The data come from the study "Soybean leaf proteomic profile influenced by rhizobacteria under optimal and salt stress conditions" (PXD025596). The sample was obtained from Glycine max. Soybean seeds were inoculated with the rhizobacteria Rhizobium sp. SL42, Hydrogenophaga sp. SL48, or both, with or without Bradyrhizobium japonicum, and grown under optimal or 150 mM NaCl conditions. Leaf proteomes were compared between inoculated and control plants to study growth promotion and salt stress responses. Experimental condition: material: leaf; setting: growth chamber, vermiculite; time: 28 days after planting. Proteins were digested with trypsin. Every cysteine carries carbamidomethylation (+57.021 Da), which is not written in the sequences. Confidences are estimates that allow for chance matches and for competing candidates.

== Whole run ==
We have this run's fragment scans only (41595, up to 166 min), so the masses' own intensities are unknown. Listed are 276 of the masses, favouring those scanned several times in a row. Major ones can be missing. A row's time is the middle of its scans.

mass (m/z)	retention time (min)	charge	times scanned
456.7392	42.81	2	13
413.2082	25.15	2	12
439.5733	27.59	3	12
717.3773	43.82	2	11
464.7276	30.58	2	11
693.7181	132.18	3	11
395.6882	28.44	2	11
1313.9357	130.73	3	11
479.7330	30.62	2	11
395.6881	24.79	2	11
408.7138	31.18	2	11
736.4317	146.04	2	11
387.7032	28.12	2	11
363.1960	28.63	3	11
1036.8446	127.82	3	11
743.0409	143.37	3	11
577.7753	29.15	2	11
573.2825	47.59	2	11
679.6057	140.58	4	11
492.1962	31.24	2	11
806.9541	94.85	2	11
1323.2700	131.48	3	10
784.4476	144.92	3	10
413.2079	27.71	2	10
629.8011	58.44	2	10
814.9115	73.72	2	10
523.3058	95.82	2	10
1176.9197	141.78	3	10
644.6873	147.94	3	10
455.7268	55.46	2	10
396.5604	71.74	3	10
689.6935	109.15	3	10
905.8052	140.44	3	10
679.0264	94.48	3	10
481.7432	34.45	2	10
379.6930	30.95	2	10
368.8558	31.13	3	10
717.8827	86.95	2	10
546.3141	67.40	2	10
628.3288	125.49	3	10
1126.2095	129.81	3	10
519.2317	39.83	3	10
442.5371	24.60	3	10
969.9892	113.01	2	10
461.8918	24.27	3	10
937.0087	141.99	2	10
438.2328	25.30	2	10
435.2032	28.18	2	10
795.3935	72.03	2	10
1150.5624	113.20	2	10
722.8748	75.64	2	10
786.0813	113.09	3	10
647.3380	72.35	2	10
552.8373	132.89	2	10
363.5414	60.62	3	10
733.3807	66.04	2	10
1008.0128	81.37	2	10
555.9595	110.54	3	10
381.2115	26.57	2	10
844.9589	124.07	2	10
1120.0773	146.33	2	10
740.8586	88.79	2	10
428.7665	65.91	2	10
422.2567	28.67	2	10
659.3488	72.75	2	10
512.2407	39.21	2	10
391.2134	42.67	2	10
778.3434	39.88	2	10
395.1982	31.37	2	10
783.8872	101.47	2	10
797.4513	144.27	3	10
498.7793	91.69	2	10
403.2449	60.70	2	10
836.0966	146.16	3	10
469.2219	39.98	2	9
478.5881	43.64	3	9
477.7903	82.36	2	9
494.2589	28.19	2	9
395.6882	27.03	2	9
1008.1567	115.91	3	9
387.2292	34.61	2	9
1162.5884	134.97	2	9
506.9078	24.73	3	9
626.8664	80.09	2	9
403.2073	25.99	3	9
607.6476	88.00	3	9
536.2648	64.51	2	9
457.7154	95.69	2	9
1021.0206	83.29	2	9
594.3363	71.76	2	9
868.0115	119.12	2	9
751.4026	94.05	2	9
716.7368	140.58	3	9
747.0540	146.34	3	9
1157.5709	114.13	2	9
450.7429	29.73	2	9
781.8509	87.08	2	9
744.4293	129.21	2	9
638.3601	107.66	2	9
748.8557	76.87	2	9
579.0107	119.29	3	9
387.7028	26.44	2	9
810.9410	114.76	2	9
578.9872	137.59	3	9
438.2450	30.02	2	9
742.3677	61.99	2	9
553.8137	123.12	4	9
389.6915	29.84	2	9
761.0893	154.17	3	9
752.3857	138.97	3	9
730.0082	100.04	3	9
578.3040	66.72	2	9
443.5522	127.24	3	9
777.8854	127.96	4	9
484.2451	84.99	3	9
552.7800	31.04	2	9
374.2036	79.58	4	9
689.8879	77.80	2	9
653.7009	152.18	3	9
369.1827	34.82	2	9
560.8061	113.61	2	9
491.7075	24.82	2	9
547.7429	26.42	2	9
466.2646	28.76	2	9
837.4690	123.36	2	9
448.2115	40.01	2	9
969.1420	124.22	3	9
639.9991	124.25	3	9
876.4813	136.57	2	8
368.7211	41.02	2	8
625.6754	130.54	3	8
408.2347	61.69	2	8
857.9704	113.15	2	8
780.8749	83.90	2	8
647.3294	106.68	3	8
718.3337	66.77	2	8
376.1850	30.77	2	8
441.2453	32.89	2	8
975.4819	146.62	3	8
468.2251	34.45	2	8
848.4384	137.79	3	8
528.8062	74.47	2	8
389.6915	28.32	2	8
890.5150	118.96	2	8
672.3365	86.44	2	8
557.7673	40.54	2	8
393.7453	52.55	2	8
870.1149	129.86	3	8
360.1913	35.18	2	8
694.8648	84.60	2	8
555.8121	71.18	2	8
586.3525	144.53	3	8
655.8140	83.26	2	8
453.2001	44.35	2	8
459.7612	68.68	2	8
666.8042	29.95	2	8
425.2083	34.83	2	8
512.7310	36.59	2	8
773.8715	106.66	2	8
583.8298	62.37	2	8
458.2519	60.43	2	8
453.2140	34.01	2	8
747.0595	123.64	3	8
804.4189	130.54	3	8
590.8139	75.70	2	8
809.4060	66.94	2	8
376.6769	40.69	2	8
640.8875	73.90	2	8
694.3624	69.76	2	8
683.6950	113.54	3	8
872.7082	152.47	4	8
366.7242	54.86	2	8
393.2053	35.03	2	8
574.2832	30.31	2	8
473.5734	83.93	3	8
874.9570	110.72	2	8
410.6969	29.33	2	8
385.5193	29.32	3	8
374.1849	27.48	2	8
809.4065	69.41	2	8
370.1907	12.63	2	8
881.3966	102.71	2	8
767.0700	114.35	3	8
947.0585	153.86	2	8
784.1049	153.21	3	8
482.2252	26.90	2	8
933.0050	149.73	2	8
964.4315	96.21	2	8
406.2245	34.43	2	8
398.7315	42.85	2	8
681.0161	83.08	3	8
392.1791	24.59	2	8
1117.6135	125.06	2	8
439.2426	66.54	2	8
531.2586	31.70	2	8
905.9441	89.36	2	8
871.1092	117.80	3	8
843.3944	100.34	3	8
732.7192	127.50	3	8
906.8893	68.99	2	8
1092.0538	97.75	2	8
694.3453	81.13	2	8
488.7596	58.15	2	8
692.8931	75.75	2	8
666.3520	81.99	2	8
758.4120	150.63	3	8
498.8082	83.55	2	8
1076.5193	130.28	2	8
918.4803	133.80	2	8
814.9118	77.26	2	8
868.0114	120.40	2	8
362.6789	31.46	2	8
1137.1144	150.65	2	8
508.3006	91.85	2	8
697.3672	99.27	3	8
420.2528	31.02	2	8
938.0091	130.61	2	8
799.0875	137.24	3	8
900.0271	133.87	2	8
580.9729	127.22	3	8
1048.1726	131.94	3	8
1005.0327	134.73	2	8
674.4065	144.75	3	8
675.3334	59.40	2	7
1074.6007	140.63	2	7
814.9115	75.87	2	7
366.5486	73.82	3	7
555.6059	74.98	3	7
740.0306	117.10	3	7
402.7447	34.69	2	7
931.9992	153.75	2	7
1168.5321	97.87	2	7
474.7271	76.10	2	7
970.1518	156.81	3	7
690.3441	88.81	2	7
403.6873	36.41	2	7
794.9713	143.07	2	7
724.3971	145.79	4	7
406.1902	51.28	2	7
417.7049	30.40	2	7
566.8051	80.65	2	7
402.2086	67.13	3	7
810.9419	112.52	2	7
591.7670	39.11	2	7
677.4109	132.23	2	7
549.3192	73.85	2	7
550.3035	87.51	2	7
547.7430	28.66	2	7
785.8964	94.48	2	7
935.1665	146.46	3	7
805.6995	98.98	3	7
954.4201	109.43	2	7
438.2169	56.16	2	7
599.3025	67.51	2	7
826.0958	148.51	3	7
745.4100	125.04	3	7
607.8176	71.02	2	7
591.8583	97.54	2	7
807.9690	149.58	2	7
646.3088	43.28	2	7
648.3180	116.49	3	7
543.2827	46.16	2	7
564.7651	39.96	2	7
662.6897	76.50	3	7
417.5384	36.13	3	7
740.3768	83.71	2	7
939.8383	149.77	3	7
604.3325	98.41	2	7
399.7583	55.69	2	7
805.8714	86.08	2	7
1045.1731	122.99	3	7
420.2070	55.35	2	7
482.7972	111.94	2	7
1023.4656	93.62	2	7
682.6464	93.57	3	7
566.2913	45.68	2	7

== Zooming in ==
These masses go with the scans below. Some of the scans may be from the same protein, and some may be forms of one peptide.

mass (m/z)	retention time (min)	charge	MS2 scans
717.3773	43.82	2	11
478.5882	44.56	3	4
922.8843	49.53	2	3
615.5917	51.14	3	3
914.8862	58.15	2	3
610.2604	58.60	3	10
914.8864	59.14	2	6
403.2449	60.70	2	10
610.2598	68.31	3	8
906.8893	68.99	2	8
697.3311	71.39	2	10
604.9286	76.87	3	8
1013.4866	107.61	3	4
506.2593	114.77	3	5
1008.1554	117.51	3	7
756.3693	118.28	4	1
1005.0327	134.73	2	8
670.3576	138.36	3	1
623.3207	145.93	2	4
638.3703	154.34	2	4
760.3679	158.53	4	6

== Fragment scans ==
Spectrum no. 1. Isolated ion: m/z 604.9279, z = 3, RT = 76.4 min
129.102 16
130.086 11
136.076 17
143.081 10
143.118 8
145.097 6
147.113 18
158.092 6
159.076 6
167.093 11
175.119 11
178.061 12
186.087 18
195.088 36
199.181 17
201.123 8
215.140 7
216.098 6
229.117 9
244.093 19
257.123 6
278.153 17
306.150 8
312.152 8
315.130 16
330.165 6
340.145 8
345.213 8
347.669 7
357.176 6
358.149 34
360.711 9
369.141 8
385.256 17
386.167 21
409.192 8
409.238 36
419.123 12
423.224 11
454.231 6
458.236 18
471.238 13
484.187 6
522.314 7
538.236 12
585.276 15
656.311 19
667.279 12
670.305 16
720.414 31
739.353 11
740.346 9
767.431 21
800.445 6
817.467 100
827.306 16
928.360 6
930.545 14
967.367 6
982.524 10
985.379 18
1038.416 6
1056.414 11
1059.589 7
Fragment matches: 147.113 y1; 278.153 y2; 409.192 y3; 538.236 y4; 667.279 y5; 827.306 y6; 928.360 y7; 985.379 y8; 1056.414 y9; 195.088 b2; 358.149 b3; 471.238 b4; 585.276 b5; 656.311 b6; 129.102 y1-H2O; 130.086 y1-NH3; 967.367 y8-H2O; 484.187 y8-H2O(2+); 1038.416 y9-H2O; 340.145 b3-H2O; 739.353 b7-H2O; 167.093 a2; 419.123 internal CEE; 136.076 imm Y
Proposed peptides:
- GHYLNATAGTCEEMMK (prob. 99%)
Protein: Ribulose bisphosphate carboxylase large chain (rbcL, P27066)
Probably co-isolated: AAQDIANAELPPTHPIR, charge 3, m/z 605.32; its peaks: 143.081 b2; 175.119 y1; 385.256 y3; 386.167 b4; 522.314 y4; 720.414 y6; 817.467 y7; 930.545 y8; 1059.589 y9

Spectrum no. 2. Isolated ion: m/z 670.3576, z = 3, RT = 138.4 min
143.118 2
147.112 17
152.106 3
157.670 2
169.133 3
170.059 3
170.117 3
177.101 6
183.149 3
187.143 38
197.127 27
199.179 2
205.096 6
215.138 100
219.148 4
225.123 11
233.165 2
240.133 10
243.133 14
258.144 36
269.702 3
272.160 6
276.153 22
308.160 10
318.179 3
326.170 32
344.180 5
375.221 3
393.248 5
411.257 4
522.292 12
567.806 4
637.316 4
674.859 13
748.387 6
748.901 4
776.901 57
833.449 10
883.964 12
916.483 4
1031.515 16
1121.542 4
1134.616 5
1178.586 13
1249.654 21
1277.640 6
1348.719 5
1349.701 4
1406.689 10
Fragment matches: 147.112 y1; 276.153 y2; 375.221 y3; 522.292 y4; 637.316 y5; 1134.616 y9; 567.806 y9(2+); 1249.654 y10; 1348.719 y11; 674.859 y11(2+); 748.387 y12(2+); 776.901 y13(2+); 833.449 y14(2+); 883.964 y15(2+); 243.133 b2; 344.180 b3; 258.144 y2-H2O; 225.123 b2-H2O; 326.170 b3-H2O; 215.138 a2; 177.101 internal GF-CO; 205.096 internal GF; 272.160 internal TLG; 318.179 internal LGF
Proposed peptides:
- EITLGFVDLLRDDFVEK (prob. 99%)
Protein: Ribulose bisphosphate carboxylase large chain (rbcL, P27066)

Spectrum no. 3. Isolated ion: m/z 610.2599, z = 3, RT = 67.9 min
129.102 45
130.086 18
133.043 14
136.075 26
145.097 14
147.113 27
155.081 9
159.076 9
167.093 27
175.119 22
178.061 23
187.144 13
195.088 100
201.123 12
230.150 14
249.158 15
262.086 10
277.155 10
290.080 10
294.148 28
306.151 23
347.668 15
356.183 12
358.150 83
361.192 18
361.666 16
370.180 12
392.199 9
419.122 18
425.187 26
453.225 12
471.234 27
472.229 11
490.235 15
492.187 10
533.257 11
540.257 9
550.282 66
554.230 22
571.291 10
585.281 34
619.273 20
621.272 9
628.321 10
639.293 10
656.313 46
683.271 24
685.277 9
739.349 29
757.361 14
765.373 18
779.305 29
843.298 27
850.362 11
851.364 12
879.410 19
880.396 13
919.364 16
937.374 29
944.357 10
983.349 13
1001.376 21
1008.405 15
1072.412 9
Compared with scan 1, the neutral mass is about 16.00 Da heavier. Recurring here: that scan's b2, b3, b4, b5, b6 and y1. Shifted by that mass: scan 1's y2 to 294.148, y3 to 425.187, y4 to 554.230, y5 to 683.271, y6 to 843.298.
Fragment matches: 147.113 y1; 294.148 y2; 425.187 y3; 554.230 y4; 683.271 y5; 843.298 y6; 944.357 y7; 1001.376 y8; 1072.412 y9; 195.088 b2; 358.150 b3; 471.234 b4; 585.281 b5; 656.313 b6; 757.361 b7; 129.102 y1-H2O; 130.086 y1-NH3; 230.150 y2-CH4SO; 361.192 y3-CH4SO; 490.235 y4-CH4SO; 619.273 y5-CH4SO; 779.305 y6-CH4SO; 937.374 y8-CH4SO; 492.187 y8-H2O(2+); 1008.405 y9-CH4SO; 453.225 b4-H2O; 639.293 b6-NH3; 739.349 b7-H2O; 370.180 b7-H2O(2+); 167.093 a2; 628.321 a6; 159.076 internal GT; 249.158 internal YL-CO; 262.086 internal TC; 277.155 internal YL; 290.080 internal CE; 419.122 internal CEE; 133.043 imm C(cam); 136.075 imm Y
Proposed peptides:
- GHYLNATAGTCEEMM(+15.99)K (prob. 95%)
Protein: Ribulose bisphosphate carboxylase large chain (rbcL, P27066)

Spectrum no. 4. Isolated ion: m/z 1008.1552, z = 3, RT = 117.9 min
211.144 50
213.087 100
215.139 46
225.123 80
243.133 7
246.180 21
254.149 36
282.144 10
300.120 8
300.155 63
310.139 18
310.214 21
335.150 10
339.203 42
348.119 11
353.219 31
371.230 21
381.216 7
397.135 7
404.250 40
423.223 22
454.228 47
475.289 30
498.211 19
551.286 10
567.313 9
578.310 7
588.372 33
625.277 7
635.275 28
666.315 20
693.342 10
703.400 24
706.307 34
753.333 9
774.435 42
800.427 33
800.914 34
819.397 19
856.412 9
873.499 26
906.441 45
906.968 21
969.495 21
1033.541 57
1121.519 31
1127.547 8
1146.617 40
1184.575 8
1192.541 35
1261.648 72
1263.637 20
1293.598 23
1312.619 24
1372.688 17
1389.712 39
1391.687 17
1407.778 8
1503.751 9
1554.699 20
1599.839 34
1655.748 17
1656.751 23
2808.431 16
Fragment matches: 335.150 y2; 498.211 y3; 635.275 y4; 706.307 y5; 819.397 y6; 906.441 y7; 1121.519 y9; 1192.541 y10; 1293.598 y11; 1554.699 y14; 1655.748 y15; 1312.619 y23(2+); 243.133 b2; 300.155 b3; 225.123 b2-H2O; 282.144 b3-H2O; 381.216 b4-H2O; 906.968 b17-H2O(2+); 215.139 a2; 254.149 internal GVP; 310.214 internal VPI; 578.310 internal PIVMH; 693.342 internal PIVMHD; 1656.751 y15 iso1
Proposed peptides:
- ELGVPIVMHDYLTGGFTANTSLAHYCR (prob. 99%)
Protein: Ribulose bisphosphate carboxylase large chain (rbcL, P27066)

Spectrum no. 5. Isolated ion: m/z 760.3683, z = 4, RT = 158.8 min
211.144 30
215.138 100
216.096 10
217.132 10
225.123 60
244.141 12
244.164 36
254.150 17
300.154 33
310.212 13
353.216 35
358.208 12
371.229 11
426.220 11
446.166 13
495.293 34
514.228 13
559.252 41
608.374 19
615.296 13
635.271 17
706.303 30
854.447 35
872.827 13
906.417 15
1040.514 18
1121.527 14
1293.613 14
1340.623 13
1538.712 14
Relative to scan 4, this peptide measures about 16.00 Da heavier. Shared peaks include that scan's b3, y4, y5, y9 and y11.
Fragment matches: 635.271 y4; 706.303 y5; 906.417 y7; 1121.527 y9; 1293.613 y11; 300.154 b3; 225.123 b2-H2O; 215.138 a2; 211.144 internal PI; 216.096 internal NT; 254.150 internal GVP; 310.212 internal VPI
Proposed peptides:
- ELGVPIVM(+15.99)HDYLTGGFTANTSLAHYCR (prob. 60%)
- none of these (prob. 40%)
Protein: Ribulose bisphosphate carboxylase large chain (rbcL, P27066), if the peptide is right

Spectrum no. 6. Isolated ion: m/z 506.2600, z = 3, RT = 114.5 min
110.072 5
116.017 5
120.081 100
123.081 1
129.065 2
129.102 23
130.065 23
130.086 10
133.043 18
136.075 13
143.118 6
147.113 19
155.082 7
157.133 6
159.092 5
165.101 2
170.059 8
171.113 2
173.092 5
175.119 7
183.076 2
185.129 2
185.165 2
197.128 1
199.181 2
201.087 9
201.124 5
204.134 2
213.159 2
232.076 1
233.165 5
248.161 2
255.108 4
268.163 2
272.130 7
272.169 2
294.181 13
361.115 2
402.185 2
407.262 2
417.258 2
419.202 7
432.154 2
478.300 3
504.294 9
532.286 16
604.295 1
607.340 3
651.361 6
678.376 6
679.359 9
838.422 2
Fragment matches: 147.113 y1; 294.181 y2; 407.262 y3; 204.134 y3(2+); 478.300 y4; 607.340 y5; 678.376 y6; 838.422 y7; 272.130 b2; 419.202 b3; 532.286 b4; 679.359 b5; 129.102 y1-H2O; 130.086 y1-NH3; 255.108 b2-NH3; 402.185 b3-NH3; 504.294 a4; 651.361 a5; 157.133 internal AI-CO; 173.092 internal AE-CO; 183.076 internal AE-H2O; 185.129 internal AI; 201.087 internal AE; 232.076 internal CA; 361.115 internal CAE; 417.258 internal RFL; 432.154 internal CAEA; 120.081 imm F; 133.043 imm C(cam)
Proposed peptides:
- DRFLFCAEAIFK (prob. 99%)
Protein: Ribulose bisphosphate carboxylase large chain (rbcL, P27066)

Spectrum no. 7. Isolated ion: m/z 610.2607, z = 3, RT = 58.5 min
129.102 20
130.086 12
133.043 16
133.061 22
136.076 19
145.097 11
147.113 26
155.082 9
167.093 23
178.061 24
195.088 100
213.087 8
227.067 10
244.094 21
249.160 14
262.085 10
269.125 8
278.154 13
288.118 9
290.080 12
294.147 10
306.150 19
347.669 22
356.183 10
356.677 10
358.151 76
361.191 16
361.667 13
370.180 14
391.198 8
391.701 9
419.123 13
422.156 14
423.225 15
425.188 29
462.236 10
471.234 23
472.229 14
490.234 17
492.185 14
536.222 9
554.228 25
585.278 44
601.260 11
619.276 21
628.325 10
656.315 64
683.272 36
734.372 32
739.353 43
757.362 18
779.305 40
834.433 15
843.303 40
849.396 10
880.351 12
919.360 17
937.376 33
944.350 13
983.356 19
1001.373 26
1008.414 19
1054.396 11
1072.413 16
Same precursor as scan 3, but 9 min earlier. The peaks in common include that scan's y2, y3, y4, y5, y6, y7, y8 and y9.
Fragment matches: 147.113 y1; 294.147 y2; 425.188 y3; 554.228 y4; 683.272 y5; 843.303 y6; 422.156 y6(2+); 944.350 y7; 1001.373 y8; 1072.413 y9; 195.088 b2; 358.151 b3; 471.234 b4; 585.278 b5; 656.315 b6; 757.362 b7; 129.102 y1-H2O; 130.086 y1-NH3; 361.191 y3-CH4SO; 490.234 y4-CH4SO; 536.222 y4-H2O; 619.276 y5-CH4SO; 779.305 y6-CH4SO; 880.351 y7-CH4SO; 937.376 y8-CH4SO; 983.356 y8-H2O; 492.185 y8-H2O(2+); 1008.414 y9-CH4SO; 1054.396 y9-H2O; 739.353 b7-H2O; 370.180 b7-H2O(2+); 167.093 a2; 262.085 internal TC; 290.080 internal CE; 391.198 internal YLN; 419.123 internal CEE; 462.236 internal YLNA; 133.043 imm C(cam); 136.076 imm Y
Proposed peptides:
- GHYLNATAGTCEEMM(+15.99)K (prob. 55%)
- GHYLNATAGTCEEM(+15.99)MK (prob. 45%)
The peaks do not settle the modification site.
Protein: Ribulose bisphosphate carboxylase large chain (rbcL, P27066)

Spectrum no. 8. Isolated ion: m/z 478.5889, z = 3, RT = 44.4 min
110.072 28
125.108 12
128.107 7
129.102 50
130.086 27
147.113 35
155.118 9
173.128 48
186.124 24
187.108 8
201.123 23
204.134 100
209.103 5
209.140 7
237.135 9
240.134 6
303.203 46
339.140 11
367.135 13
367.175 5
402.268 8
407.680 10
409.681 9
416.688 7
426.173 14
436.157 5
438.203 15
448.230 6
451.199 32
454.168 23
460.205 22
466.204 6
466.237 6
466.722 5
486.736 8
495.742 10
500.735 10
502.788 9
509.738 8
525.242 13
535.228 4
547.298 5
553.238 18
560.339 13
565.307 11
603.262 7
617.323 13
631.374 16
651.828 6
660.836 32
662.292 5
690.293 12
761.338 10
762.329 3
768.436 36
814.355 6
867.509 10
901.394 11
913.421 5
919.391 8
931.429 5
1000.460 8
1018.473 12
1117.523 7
Fragment matches: 147.113 y1; 204.134 y2; 303.203 y3; 402.268 y4; 560.339 y6; 631.374 y7; 768.436 y8; 867.509 y9; 502.788 y10(2+); 617.323 y13(2+); 660.836 y14(2+); 201.123 b2; 931.429 b10; 129.102 y1-H2O; 130.086 y1-NH3; 186.124 y2-H2O; 187.108 y2-NH3; 651.828 y14-H2O(2+); 240.134 b3-H2O; 913.421 b10-H2O; 173.128 a2; 209.103 internal HA; 209.140 internal HV-CO; 237.135 internal HV; 367.135 internal GGDH; 367.175 internal HAGT; 110.072 imm H
Proposed peptides:
- LSGGDHVHAGTVVGK (prob. 99%)
Protein: Ribulose bisphosphate carboxylase large chain (rbcL, P27066)

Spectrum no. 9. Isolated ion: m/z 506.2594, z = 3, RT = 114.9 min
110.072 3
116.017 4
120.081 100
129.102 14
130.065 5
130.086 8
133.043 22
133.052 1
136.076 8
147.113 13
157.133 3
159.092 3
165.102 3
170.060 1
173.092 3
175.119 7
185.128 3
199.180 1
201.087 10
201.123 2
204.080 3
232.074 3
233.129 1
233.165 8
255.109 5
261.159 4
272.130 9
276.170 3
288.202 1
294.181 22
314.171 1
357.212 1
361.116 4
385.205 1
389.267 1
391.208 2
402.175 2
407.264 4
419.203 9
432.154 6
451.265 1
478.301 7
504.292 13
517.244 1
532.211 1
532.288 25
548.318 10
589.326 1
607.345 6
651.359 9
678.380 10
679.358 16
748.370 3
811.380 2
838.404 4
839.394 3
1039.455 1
The same precursor as scan 6 and at about the same time. Shared peaks include that scan's b5, y1, y2, y3, y4, y5, y6 and y7.
Fragment matches: 147.113 y1; 294.181 y2; 407.264 y3; 478.301 y4; 607.345 y5; 678.380 y6; 838.404 y7; 419.203 b3; 532.288 b4; 679.358 b5; 839.394 b6; 1039.455 b8; 129.102 y1-H2O; 130.086 y1-NH3; 276.170 y2-H2O; 255.109 b2-NH3; 402.175 b3-NH3; 391.208 a3; 504.292 a4; 651.359 a5; 157.133 internal AI-CO; 173.092 internal AE-CO; 185.128 internal AI; 201.087 internal AE; 204.080 internal CA-CO; 232.074 internal CA; 233.165 internal FL-CO; 261.159 internal FL; 314.171 internal EAI; 361.116 internal CAE; 385.205 internal AEAI; 432.154 internal CAEA; 120.081 imm F; 133.043 imm C(cam)
Proposed peptides:
- DRFLFCAEAIFK (prob. 99%)
Protein: Ribulose bisphosphate carboxylase large chain (rbcL, P27066)

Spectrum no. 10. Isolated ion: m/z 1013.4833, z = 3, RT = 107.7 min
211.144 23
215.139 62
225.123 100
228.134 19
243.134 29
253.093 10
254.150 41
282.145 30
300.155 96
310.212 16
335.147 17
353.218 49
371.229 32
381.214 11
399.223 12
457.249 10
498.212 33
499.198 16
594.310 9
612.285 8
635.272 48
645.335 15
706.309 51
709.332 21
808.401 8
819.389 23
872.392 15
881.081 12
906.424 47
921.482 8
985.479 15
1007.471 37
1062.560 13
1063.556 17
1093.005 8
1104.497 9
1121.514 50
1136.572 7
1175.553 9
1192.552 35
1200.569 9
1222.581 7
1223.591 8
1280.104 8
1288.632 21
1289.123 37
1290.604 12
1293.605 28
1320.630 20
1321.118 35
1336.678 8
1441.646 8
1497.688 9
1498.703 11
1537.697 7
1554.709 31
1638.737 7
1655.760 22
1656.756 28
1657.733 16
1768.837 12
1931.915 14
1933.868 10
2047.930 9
Against scan 4, this peptide measures about 15.98 Da heavier. Shared peaks include that scan's y5, y6, y7, y9, y10, y11, y14 and y15. Shifted by that mass, divided by the ion's charge: that scan's y23(2+) to 1320.630.
Fragment matches: 335.147 y2; 498.212 y3; 635.272 y4; 706.309 y5; 819.389 y6; 906.424 y7; 1007.471 y8; 1121.514 y9; 1192.552 y10; 1293.605 y11; 1497.688 y13; 1554.709 y14; 1655.760 y15; 1768.837 y16; 1931.915 y17; 1320.630 y23(2+); 243.134 b2; 300.155 b3; 399.223 b4; 1104.497 y9-NH3; 1537.697 y14-NH3; 1638.737 y15-NH3; 225.123 b2-H2O; 282.145 b3-H2O; 381.214 b4-H2O; 215.139 a2; 371.229 a4; 211.144 internal PI; 253.093 internal HD; 254.150 internal GVP; 310.212 internal VPI; 457.249 internal PIVM(+15.99); 499.198 internal VM(+15.99)HD; 594.310 internal PIVM(+15.99)H; 709.332 internal PIVM(+15.99)HD; 1498.703 y13 iso1; 1656.756 y15 iso1
Proposed peptides:
- ELGVPIVM(+15.99)HDYLTGGFTANTSLAHYCR (prob. 99%)
Protein: Ribulose bisphosphate carboxylase large chain (rbcL, P27066)

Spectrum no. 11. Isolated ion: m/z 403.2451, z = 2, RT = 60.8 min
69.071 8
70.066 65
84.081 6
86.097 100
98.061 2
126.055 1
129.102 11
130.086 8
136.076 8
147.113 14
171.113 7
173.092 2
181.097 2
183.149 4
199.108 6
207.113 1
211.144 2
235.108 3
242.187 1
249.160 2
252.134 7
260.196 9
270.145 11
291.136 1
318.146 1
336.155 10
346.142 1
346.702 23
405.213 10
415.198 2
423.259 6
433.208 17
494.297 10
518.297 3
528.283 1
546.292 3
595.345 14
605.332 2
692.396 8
Fragment matches: 147.113 y1; 260.196 y2; 423.259 y3; 494.297 y4; 595.345 y5; 692.396 y6; 346.702 y6(2+); 211.144 b2; 546.292 b5; 129.102 y1-H2O; 130.086 y1-NH3; 242.187 y2-H2O; 528.283 b5-H2O; 183.149 a2; 518.297 a5; 171.113 internal PT-CO; 173.092 internal TA; 181.097 internal PT-H2O; 199.108 internal PT; 207.113 internal AY-CO; 235.108 internal AY; 252.134 internal PTA-H2O; 270.145 internal PTA; 318.146 internal TAY-H2O; 336.155 internal TAY; 433.208 internal PTAY; 70.066 imm P; 84.081 imm K-NH3; 86.097 imm L/I; 136.076 imm Y
Proposed peptides:
- IPTAYIK (prob. 99%)
Protein: Ribulose bisphosphate carboxylase large chain (rbcL, P27066)

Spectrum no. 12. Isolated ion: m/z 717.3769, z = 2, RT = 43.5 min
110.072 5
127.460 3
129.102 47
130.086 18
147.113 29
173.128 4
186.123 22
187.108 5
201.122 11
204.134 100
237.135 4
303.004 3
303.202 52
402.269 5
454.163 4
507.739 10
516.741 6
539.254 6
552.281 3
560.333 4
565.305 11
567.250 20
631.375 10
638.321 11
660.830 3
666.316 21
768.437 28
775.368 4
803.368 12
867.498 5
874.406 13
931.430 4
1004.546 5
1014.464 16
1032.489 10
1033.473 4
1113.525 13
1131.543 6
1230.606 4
The same neutral mass as scan 8, at another charge. The peaks in common include scan 8's y2, y3, y4, y6, y7, y8, y9 and y14(2+).
Fragment matches: 147.113 y1; 204.134 y2; 303.202 y3; 402.269 y4; 560.333 y6; 631.375 y7; 768.437 y8; 867.498 y9; 1004.546 y10; 660.830 y14(2+); 201.122 b2; 567.250 b6; 666.316 b7; 803.368 b8; 874.406 b9; 931.430 b10; 1032.489 b11; 516.741 b11(2+); 1131.543 b12; 1230.606 b13; 129.102 y1-H2O; 130.086 y1-NH3; 186.123 y2-H2O; 187.108 y2-NH3; 1014.464 b11-H2O; 507.739 b11-H2O(2+); 1113.525 b12-H2O; 173.128 a2; 539.254 a6; 638.321 a7; 237.135 internal HV; 110.072 imm H
Proposed peptides:
- LSGGDHVHAGTVVGK (prob. 99%)
Protein: Ribulose bisphosphate carboxylase large chain (rbcL, P27066)

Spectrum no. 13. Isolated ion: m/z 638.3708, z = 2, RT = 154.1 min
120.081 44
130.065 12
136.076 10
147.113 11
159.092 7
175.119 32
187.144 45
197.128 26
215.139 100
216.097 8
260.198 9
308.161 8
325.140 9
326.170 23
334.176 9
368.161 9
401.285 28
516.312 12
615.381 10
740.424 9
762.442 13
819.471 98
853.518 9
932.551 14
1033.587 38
Fragment matches: 175.119 y1; 401.285 y3; 516.312 y4; 615.381 y5; 762.442 y6; 819.471 y7; 932.551 y8; 1033.587 y9; 326.170 b3-H2O; 215.139 a2; 120.081 imm F
Proposed peptides:
- EITLGFVDLLR (prob. 99%)
Protein: Ribulose bisphosphate carboxylase large chain (rbcL, P27066)

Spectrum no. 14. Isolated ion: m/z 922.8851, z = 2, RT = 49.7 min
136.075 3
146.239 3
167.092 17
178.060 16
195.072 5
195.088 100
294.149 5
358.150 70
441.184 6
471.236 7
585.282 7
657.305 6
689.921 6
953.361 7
Relative to scan 3, the neutral mass is about 16.00 Da heavier. The peaks in common include that scan's b2, b3, b4, b5 and y2. Shifted by that mass: that scan's y3 to 441.184.
Fragment matches: 294.149 y2; 441.184 y3; 195.088 b2; 358.150 b3; 471.236 b4; 585.282 b5; 167.092 a2; 136.075 imm Y
Proposed peptides:
- GHYLNATAGTCEEM(+15.99)M(+15.99)K (prob. 90%)
Protein: Ribulose bisphosphate carboxylase large chain (rbcL, P27066)

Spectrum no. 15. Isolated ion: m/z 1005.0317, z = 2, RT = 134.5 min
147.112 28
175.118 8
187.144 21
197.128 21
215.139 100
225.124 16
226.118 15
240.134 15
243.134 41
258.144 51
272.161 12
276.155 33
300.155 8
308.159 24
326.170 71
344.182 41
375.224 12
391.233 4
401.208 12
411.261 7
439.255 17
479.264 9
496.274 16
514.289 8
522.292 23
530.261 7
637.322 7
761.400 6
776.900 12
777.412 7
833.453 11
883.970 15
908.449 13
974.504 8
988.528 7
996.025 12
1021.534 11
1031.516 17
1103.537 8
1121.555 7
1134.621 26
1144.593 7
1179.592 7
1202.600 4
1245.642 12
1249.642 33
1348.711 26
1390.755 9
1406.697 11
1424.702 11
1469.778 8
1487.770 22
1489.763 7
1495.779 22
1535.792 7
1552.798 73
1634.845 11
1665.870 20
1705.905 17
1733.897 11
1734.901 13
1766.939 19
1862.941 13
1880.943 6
Same neutral mass as scan 2, at another charge, but 4 min earlier. The peaks in common include that scan's y4, y5, y9, y10, y11, y13(2+), y14(2+) and y15(2+).
Fragment matches: 147.112 y1; 276.155 y2; 375.224 y3; 522.292 y4; 637.322 y5; 908.449 y7; 1021.534 y8; 1134.621 y9; 1249.642 y10; 1348.711 y11; 1495.779 y12; 1552.798 y13; 776.900 y13(2+); 1665.870 y14; 833.453 y14(2+); 1766.939 y15; 883.970 y15(2+); 243.134 b2; 344.182 b3; 514.289 b5; 988.528 b9; 1487.770 b13; 1634.845 b14; 1733.897 b15; 1862.941 b16; 258.144 y2-H2O; 1535.792 y13-NH3; 225.124 b2-H2O; 326.170 b3-H2O; 439.255 b4-H2O; 496.274 b5-H2O; 1469.778 b13-H2O; 215.139 a2; 1705.905 a15; 996.025 parent-H2O(2+); 272.161 internal TLG; 1734.901 b15 iso1
Proposed peptides:
- EITLGFVDLLRDDFVEK (prob. 99%)
Protein: Ribulose bisphosphate carboxylase large chain (rbcL, P27066)

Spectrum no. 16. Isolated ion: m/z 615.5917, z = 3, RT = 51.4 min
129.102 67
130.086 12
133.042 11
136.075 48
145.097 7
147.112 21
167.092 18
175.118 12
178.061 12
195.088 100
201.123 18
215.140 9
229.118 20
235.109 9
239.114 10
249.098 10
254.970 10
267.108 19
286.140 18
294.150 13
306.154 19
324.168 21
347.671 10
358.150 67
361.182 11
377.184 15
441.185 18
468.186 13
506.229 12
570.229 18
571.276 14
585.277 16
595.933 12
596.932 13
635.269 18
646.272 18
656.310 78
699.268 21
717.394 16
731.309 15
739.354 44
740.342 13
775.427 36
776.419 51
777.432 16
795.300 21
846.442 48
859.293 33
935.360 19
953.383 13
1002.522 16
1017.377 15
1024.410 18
The same neutral mass as scan 14, at another charge, but 2 min later. Recurring here: that scan's b2, b3, b5, y2 and y3.
Fragment matches: 147.112 y1; 294.150 y2; 441.185 y3; 570.229 y4; 699.268 y5; 859.293 y6; 1017.377 y8; 195.088 b2; 358.150 b3; 585.277 b5; 656.310 b6; 129.102 y1-H2O; 130.086 y1-NH3; 377.184 y3-CH4SO; 506.229 y4-CH4SO; 635.269 y5-CH4SO; 795.300 y6-CH4SO; 1024.410 y9-CH4SO; 739.354 b7-H2O; 740.342 b7-NH3; 167.092 a2; 133.042 imm C(cam); 136.075 imm Y
Proposed peptides:
- GHYLNATAGTCEEM(+15.99)M(+15.99)K (prob. 99%)
Protein: Ribulose bisphosphate carboxylase large chain (rbcL, P27066)

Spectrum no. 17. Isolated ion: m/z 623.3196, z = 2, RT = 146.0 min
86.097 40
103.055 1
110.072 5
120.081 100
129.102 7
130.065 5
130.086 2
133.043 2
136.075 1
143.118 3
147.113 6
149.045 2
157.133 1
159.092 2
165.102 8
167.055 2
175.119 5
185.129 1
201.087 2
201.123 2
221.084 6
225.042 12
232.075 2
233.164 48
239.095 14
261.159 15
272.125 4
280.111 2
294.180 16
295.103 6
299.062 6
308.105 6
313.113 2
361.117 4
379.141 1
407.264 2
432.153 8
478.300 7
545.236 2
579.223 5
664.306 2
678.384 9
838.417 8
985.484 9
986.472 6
Relative to scan 9, this peptide measures about 271.13 Da lighter. Shared peaks include that scan's y1, y2, y3, y4, y6 and y7. Shifted by that mass: scan 9's b4 to 261.159 (b2 here).
Fragment matches: 147.113 y1; 294.180 y2; 407.264 y3; 478.300 y4; 678.384 y6; 838.417 y7; 985.484 y8; 261.159 b2; 129.102 y1-H2O; 130.086 y1-NH3; 233.164 a2; 157.133 internal AI-CO; 185.129 internal AI; 201.087 internal AE; 232.075 internal CA; 272.125 internal AEA; 280.111 internal FC-CO; 308.105 internal FC; 361.117 internal CAE; 379.141 internal FCA; 432.153 internal CAEA; 86.097 imm L/I; 120.081 imm F; 133.043 imm C(cam)
Proposed peptides:
- FLFCAEAIFK (prob. 99%)
Protein: Ribulose bisphosphate carboxylase large chain (rbcL, P27066)

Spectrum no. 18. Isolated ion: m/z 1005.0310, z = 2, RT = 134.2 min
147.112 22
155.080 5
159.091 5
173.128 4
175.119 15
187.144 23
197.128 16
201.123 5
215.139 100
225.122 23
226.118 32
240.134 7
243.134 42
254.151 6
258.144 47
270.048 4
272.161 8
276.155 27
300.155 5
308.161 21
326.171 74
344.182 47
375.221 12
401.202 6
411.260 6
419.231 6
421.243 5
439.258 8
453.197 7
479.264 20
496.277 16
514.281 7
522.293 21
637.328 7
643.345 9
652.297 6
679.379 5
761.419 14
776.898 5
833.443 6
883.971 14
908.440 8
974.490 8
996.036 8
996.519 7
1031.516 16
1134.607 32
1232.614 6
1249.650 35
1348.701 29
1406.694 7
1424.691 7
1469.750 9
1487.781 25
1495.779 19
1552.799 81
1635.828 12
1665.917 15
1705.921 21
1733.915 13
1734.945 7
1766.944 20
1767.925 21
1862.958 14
Same precursor as scan 15 and at about the same time. The peaks in common include scan 15's y10, y11, y12, y13, y13(2+), y14(2+), y15 and y15(2+).
Fragment matches: 147.112 y1; 276.155 y2; 375.221 y3; 522.293 y4; 637.328 y5; 908.440 y7; 1134.607 y9; 1249.650 y10; 1348.701 y11; 1495.779 y12; 1552.799 y13; 776.898 y13(2+); 1665.917 y14; 833.443 y14(2+); 1766.944 y15; 883.971 y15(2+); 243.134 b2; 344.182 b3; 514.281 b5; 1487.781 b13; 1733.915 b15; 1862.958 b16; 258.144 y2-H2O; 1232.614 y10-NH3; 225.122 b2-H2O; 326.171 b3-H2O; 439.258 b4-H2O; 496.277 b5-H2O; 643.345 b6-H2O; 1469.750 b13-H2O; 215.139 a2; 1705.921 a15; 996.036 parent-H2O(2+); 996.519 parent-NH3(2+); 254.151 internal TLG-H2O; 272.161 internal TLG; 419.231 internal TLGF
Proposed peptides:
- EITLGFVDLLRDDFVEK (prob. 99%)
Protein: Ribulose bisphosphate carboxylase large chain (rbcL, P27066)

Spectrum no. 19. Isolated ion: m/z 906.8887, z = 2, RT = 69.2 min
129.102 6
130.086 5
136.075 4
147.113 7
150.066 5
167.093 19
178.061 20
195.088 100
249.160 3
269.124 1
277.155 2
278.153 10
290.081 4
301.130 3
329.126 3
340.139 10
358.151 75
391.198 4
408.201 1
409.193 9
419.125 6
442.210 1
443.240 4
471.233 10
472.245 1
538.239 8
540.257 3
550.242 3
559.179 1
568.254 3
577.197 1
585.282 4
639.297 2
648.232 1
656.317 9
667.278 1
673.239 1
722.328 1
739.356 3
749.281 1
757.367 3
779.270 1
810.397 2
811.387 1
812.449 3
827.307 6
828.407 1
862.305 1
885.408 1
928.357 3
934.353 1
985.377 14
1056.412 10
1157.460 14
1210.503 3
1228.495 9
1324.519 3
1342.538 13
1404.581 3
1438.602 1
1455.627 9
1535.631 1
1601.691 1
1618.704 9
Same neutral mass as scan 1, at another charge, but 7 min earlier. Recurring here: scan 1's y2, y3, y4, y5, y6, y7, y8 and y9.
Fragment matches: 147.113 y1; 278.153 y2; 409.193 y3; 538.239 y4; 667.278 y5; 827.307 y6; 928.357 y7; 985.377 y8; 1056.412 y9; 1157.460 y10; 1228.495 y11; 1342.538 y12; 1455.627 y13; 1618.704 y14; 195.088 b2; 358.151 b3; 471.233 b4; 585.282 b5; 656.317 b6; 757.367 b7; 828.407 b8; 885.408 b9; 1404.581 b13; 1535.631 b14; 129.102 y1-H2O; 130.086 y1-NH3; 1210.503 y11-H2O; 1324.519 y12-H2O; 1438.602 y13-NH3; 1601.691 y14-NH3; 340.139 b3-H2O; 568.254 b5-NH3; 639.297 b6-NH3; 739.356 b7-H2O; 810.397 b8-H2O; 811.387 b8-NH3; 167.093 a2; 443.240 a4; 249.160 internal YL-CO; 277.155 internal YL; 290.081 internal CE; 301.130 internal HY; 391.198 internal YLN; 419.125 internal CEE; 136.075 imm Y
Proposed peptides:
- GHYLNATAGTCEEMMK (prob. 99%)
Protein: Ribulose bisphosphate carboxylase large chain (rbcL, P27066)

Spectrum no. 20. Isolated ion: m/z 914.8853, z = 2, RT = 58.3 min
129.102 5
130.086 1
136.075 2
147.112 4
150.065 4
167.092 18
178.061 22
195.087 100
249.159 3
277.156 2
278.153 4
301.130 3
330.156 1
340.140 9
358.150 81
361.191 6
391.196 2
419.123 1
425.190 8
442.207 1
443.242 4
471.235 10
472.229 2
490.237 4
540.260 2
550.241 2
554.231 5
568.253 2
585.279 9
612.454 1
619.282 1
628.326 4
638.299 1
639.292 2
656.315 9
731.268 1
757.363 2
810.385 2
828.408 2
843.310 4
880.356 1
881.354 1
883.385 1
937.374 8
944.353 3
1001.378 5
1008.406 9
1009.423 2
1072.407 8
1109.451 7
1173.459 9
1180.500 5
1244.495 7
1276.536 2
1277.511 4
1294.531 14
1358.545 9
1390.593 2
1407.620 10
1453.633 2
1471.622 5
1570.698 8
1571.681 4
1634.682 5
Same neutral mass as scan 3, at another charge, but 10 min earlier. A modification may sit on another residue here, which would move the fragments between the two sites. Recurring here: scan 3's b7, y1, y3, y4, y6, y7, y8 and y9.
Fragment matches: 147.112 y1; 278.153 y2; 425.190 y3; 554.231 y4; 843.310 y6; 944.353 y7; 1001.378 y8; 1072.407 y9; 1173.459 y10; 1244.495 y11; 1358.545 y12; 1471.622 y13; 1634.682 y14; 195.087 b2; 358.150 b3; 471.235 b4; 585.279 b5; 656.315 b6; 757.363 b7; 828.408 b8; 129.102 y1-H2O; 130.086 y1-NH3; 361.191 y3-CH4SO; 490.237 y4-CH4SO; 880.356 y7-CH4SO; 937.374 y8-CH4SO; 1008.406 y9-CH4SO; 1180.500 y11-CH4SO; 1407.620 y13-CH4SO; 1570.698 y14-CH4SO; 340.140 b3-H2O; 568.253 b5-NH3; 638.299 b6-H2O; 639.292 b6-NH3; 810.385 b8-H2O; 167.092 a2; 330.156 a3; 443.242 a4; 249.159 internal YL-CO; 277.156 internal YL; 301.130 internal HY; 391.196 internal YLN; 419.123 internal CEE; 136.075 imm Y; 881.354 y7-CH4SO iso1
Proposed peptides:
- GHYLNATAGTCEEM(+15.99)MK (prob. 90%)
- GHYLNATAGTCEEMM(+15.99)K (prob. 5%)
The peaks do not settle the modification site.
Protein: Ribulose bisphosphate carboxylase large chain (rbcL, P27066)

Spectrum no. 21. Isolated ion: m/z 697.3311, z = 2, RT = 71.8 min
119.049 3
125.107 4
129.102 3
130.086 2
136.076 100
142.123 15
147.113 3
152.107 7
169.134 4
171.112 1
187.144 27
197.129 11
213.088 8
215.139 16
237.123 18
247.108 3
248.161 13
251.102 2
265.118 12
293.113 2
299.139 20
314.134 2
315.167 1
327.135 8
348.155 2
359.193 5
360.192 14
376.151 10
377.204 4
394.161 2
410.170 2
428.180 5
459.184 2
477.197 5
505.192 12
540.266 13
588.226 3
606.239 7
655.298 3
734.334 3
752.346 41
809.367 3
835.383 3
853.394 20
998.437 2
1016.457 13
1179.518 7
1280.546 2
Fragment matches: 147.113 y1; 248.161 y2; 377.204 y3; 540.266 y4; 655.298 y5; 752.346 y6; 853.394 y7; 1016.457 y8; 1179.518 y9; 215.139 b2; 129.102 y1-H2O; 130.086 y1-NH3; 359.193 y3-H2O; 734.334 y6-H2O; 835.383 y7-H2O; 197.129 b2-H2O; 360.192 b3-H2O; 187.144 a2; 213.088 internal PD; 237.123 internal TY-CO; 247.108 internal TY-H2O; 265.118 internal TY; 293.113 internal YE; 299.139 internal YY-CO; 314.134 internal TPD; 327.135 internal YY; 376.151 internal PDY; 394.161 internal YET; 410.170 internal TYY-H2O; 428.180 internal TYY; 477.197 internal YTPD; 505.192 internal PDYE; 606.239 internal PDYET; 136.076 imm Y
Proposed peptides:
- LTYYTPDYETK (prob. 99%)
Protein: Ribulose bisphosphate carboxylase large chain (rbcL, P27066)

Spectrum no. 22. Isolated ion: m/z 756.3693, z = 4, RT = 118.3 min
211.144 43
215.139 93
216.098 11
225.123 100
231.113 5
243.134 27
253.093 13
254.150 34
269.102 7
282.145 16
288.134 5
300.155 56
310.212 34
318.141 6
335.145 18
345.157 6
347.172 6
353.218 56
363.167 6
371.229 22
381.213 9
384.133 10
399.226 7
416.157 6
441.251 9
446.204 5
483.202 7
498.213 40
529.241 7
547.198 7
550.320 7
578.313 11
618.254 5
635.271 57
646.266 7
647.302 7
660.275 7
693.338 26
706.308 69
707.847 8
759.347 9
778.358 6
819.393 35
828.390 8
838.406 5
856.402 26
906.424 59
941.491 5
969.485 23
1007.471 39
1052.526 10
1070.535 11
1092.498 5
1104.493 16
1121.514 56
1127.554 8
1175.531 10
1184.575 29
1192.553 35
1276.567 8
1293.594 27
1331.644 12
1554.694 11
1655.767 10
The same neutral mass as scan 4, in a different charge state and at about the same time. The peaks in common include scan 4's y4, y5, y6, y7, y9, y10, y11 and y15.
Fragment matches: 498.213 y3; 635.271 y4; 318.141 y4(2+); 706.308 y5; 819.393 y6; 906.424 y7; 1007.471 y8; 1121.514 y9; 1192.553 y10; 1293.594 y11; 647.302 y11(2+); 1655.767 y15; 828.390 y15(2+); 1092.498 y19(2+); 243.134 b2; 300.155 b3; 399.226 b4; 1104.493 y9-NH3; 1175.531 y10-NH3; 1276.567 y11-NH3; 225.123 b2-H2O; 282.145 b3-H2O; 381.213 b4-H2O; 215.139 a2; 371.229 a4; 211.144 internal PI; 216.098 internal NT; 253.093 internal HD; 254.150 internal GVP; 310.212 internal VPI; 363.167 internal TGGF; 384.133 internal MHD; 416.157 internal HDY; 441.251 internal PIVM; 483.202 internal VMHD; 529.241 internal HDYL; 547.198 internal MHDY; 578.313 internal PIVMH; 693.338 internal PIVMHD
Proposed peptides:
- ELGVPIVMHDYLTGGFTANTSLAHYCR (prob. 99%)
Protein: Ribulose bisphosphate carboxylase large chain (rbcL, P27066)

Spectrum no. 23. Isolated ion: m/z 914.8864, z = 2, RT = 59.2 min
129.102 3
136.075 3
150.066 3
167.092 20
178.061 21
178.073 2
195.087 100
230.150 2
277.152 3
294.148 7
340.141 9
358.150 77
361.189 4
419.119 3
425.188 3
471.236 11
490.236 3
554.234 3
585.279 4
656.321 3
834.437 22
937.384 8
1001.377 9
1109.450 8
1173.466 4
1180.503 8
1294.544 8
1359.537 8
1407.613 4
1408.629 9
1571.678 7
Same neutral mass as scan 3, at another charge, but 9 min earlier. The peaks in common include that scan's b3, b4, b5, b6, y2, y3, y4 and y8.
Fragment matches: 294.148 y2; 425.188 y3; 554.234 y4; 1001.377 y8; 1173.466 y10; 195.087 b2; 358.150 b3; 471.236 b4; 585.279 b5; 656.321 b6; 129.102 y1-H2O; 230.150 y2-CH4SO; 361.189 y3-CH4SO; 490.236 y4-CH4SO; 1180.503 y11-CH4SO; 1294.544 y12-CH4SO; 340.141 b3-H2O; 167.092 a2; 136.075 imm Y
Proposed peptides:
- GHYLNATAGTCEEMM(+15.99)K (prob. 90%)
- GHYLNATAGTCEEM(+15.99)MK (prob. 5%)
The peaks do not settle the modification site.
Protein: Ribulose bisphosphate carboxylase large chain (rbcL, P27066)

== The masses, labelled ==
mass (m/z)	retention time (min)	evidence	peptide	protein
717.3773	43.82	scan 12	LSGGDHVHAGTVVGK	rbcL
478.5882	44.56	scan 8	LSGGDHVHAGTVVGK	rbcL
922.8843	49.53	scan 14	GHYLNATAGTCEEM(+15.99)M(+15.99)K	rbcL
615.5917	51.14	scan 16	GHYLNATAGTCEEM(+15.99)M(+15.99)K	rbcL
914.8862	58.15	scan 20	GHYLNATAGTCEEM(+15.99)MK (site uncertain)	rbcL
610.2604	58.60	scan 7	GHYLNATAGTCEEMM(+15.99)K (site uncertain)	rbcL
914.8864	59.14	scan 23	GHYLNATAGTCEEMM(+15.99)K (site uncertain)	rbcL
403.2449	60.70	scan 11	IPTAYIK	rbcL
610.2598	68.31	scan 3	GHYLNATAGTCEEMM(+15.99)K	rbcL
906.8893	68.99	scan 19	GHYLNATAGTCEEMMK	rbcL
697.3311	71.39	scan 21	LTYYTPDYETK	rbcL
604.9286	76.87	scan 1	GHYLNATAGTCEEMMK	rbcL
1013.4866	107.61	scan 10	ELGVPIVM(+15.99)HDYLTGGFTANTSLAHYCR	rbcL
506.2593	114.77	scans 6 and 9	DRFLFCAEAIFK	rbcL
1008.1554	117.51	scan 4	ELGVPIVMHDYLTGGFTANTSLAHYCR	rbcL
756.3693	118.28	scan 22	ELGVPIVMHDYLTGGFTANTSLAHYCR	rbcL
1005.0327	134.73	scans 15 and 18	EITLGFVDLLRDDFVEK	rbcL
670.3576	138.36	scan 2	EITLGFVDLLRDDFVEK	rbcL
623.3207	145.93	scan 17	FLFCAEAIFK	rbcL
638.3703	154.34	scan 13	EITLGFVDLLR	rbcL
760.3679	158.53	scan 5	ELGVPIVM(+15.99)HDYLTGGFTANTSLAHYCR (uncertain)	rbcL, if the peptide is right

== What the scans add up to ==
- Scans 1, 2, 3, 4, 6, 7, 8, 9, 10, 11, 12, 13, 14, 15, 16, 17, 18, 19, 20, 21, 22 and 23: 9 peptides of Ribulose bisphosphate carboxylase large chain (rbcL, P27066). These scans cover residues 22-32, 140-146, 216-227, 237-252, 259-285, 320-334 and 340-356 of its 475 residues. Scan 5 may belong here too.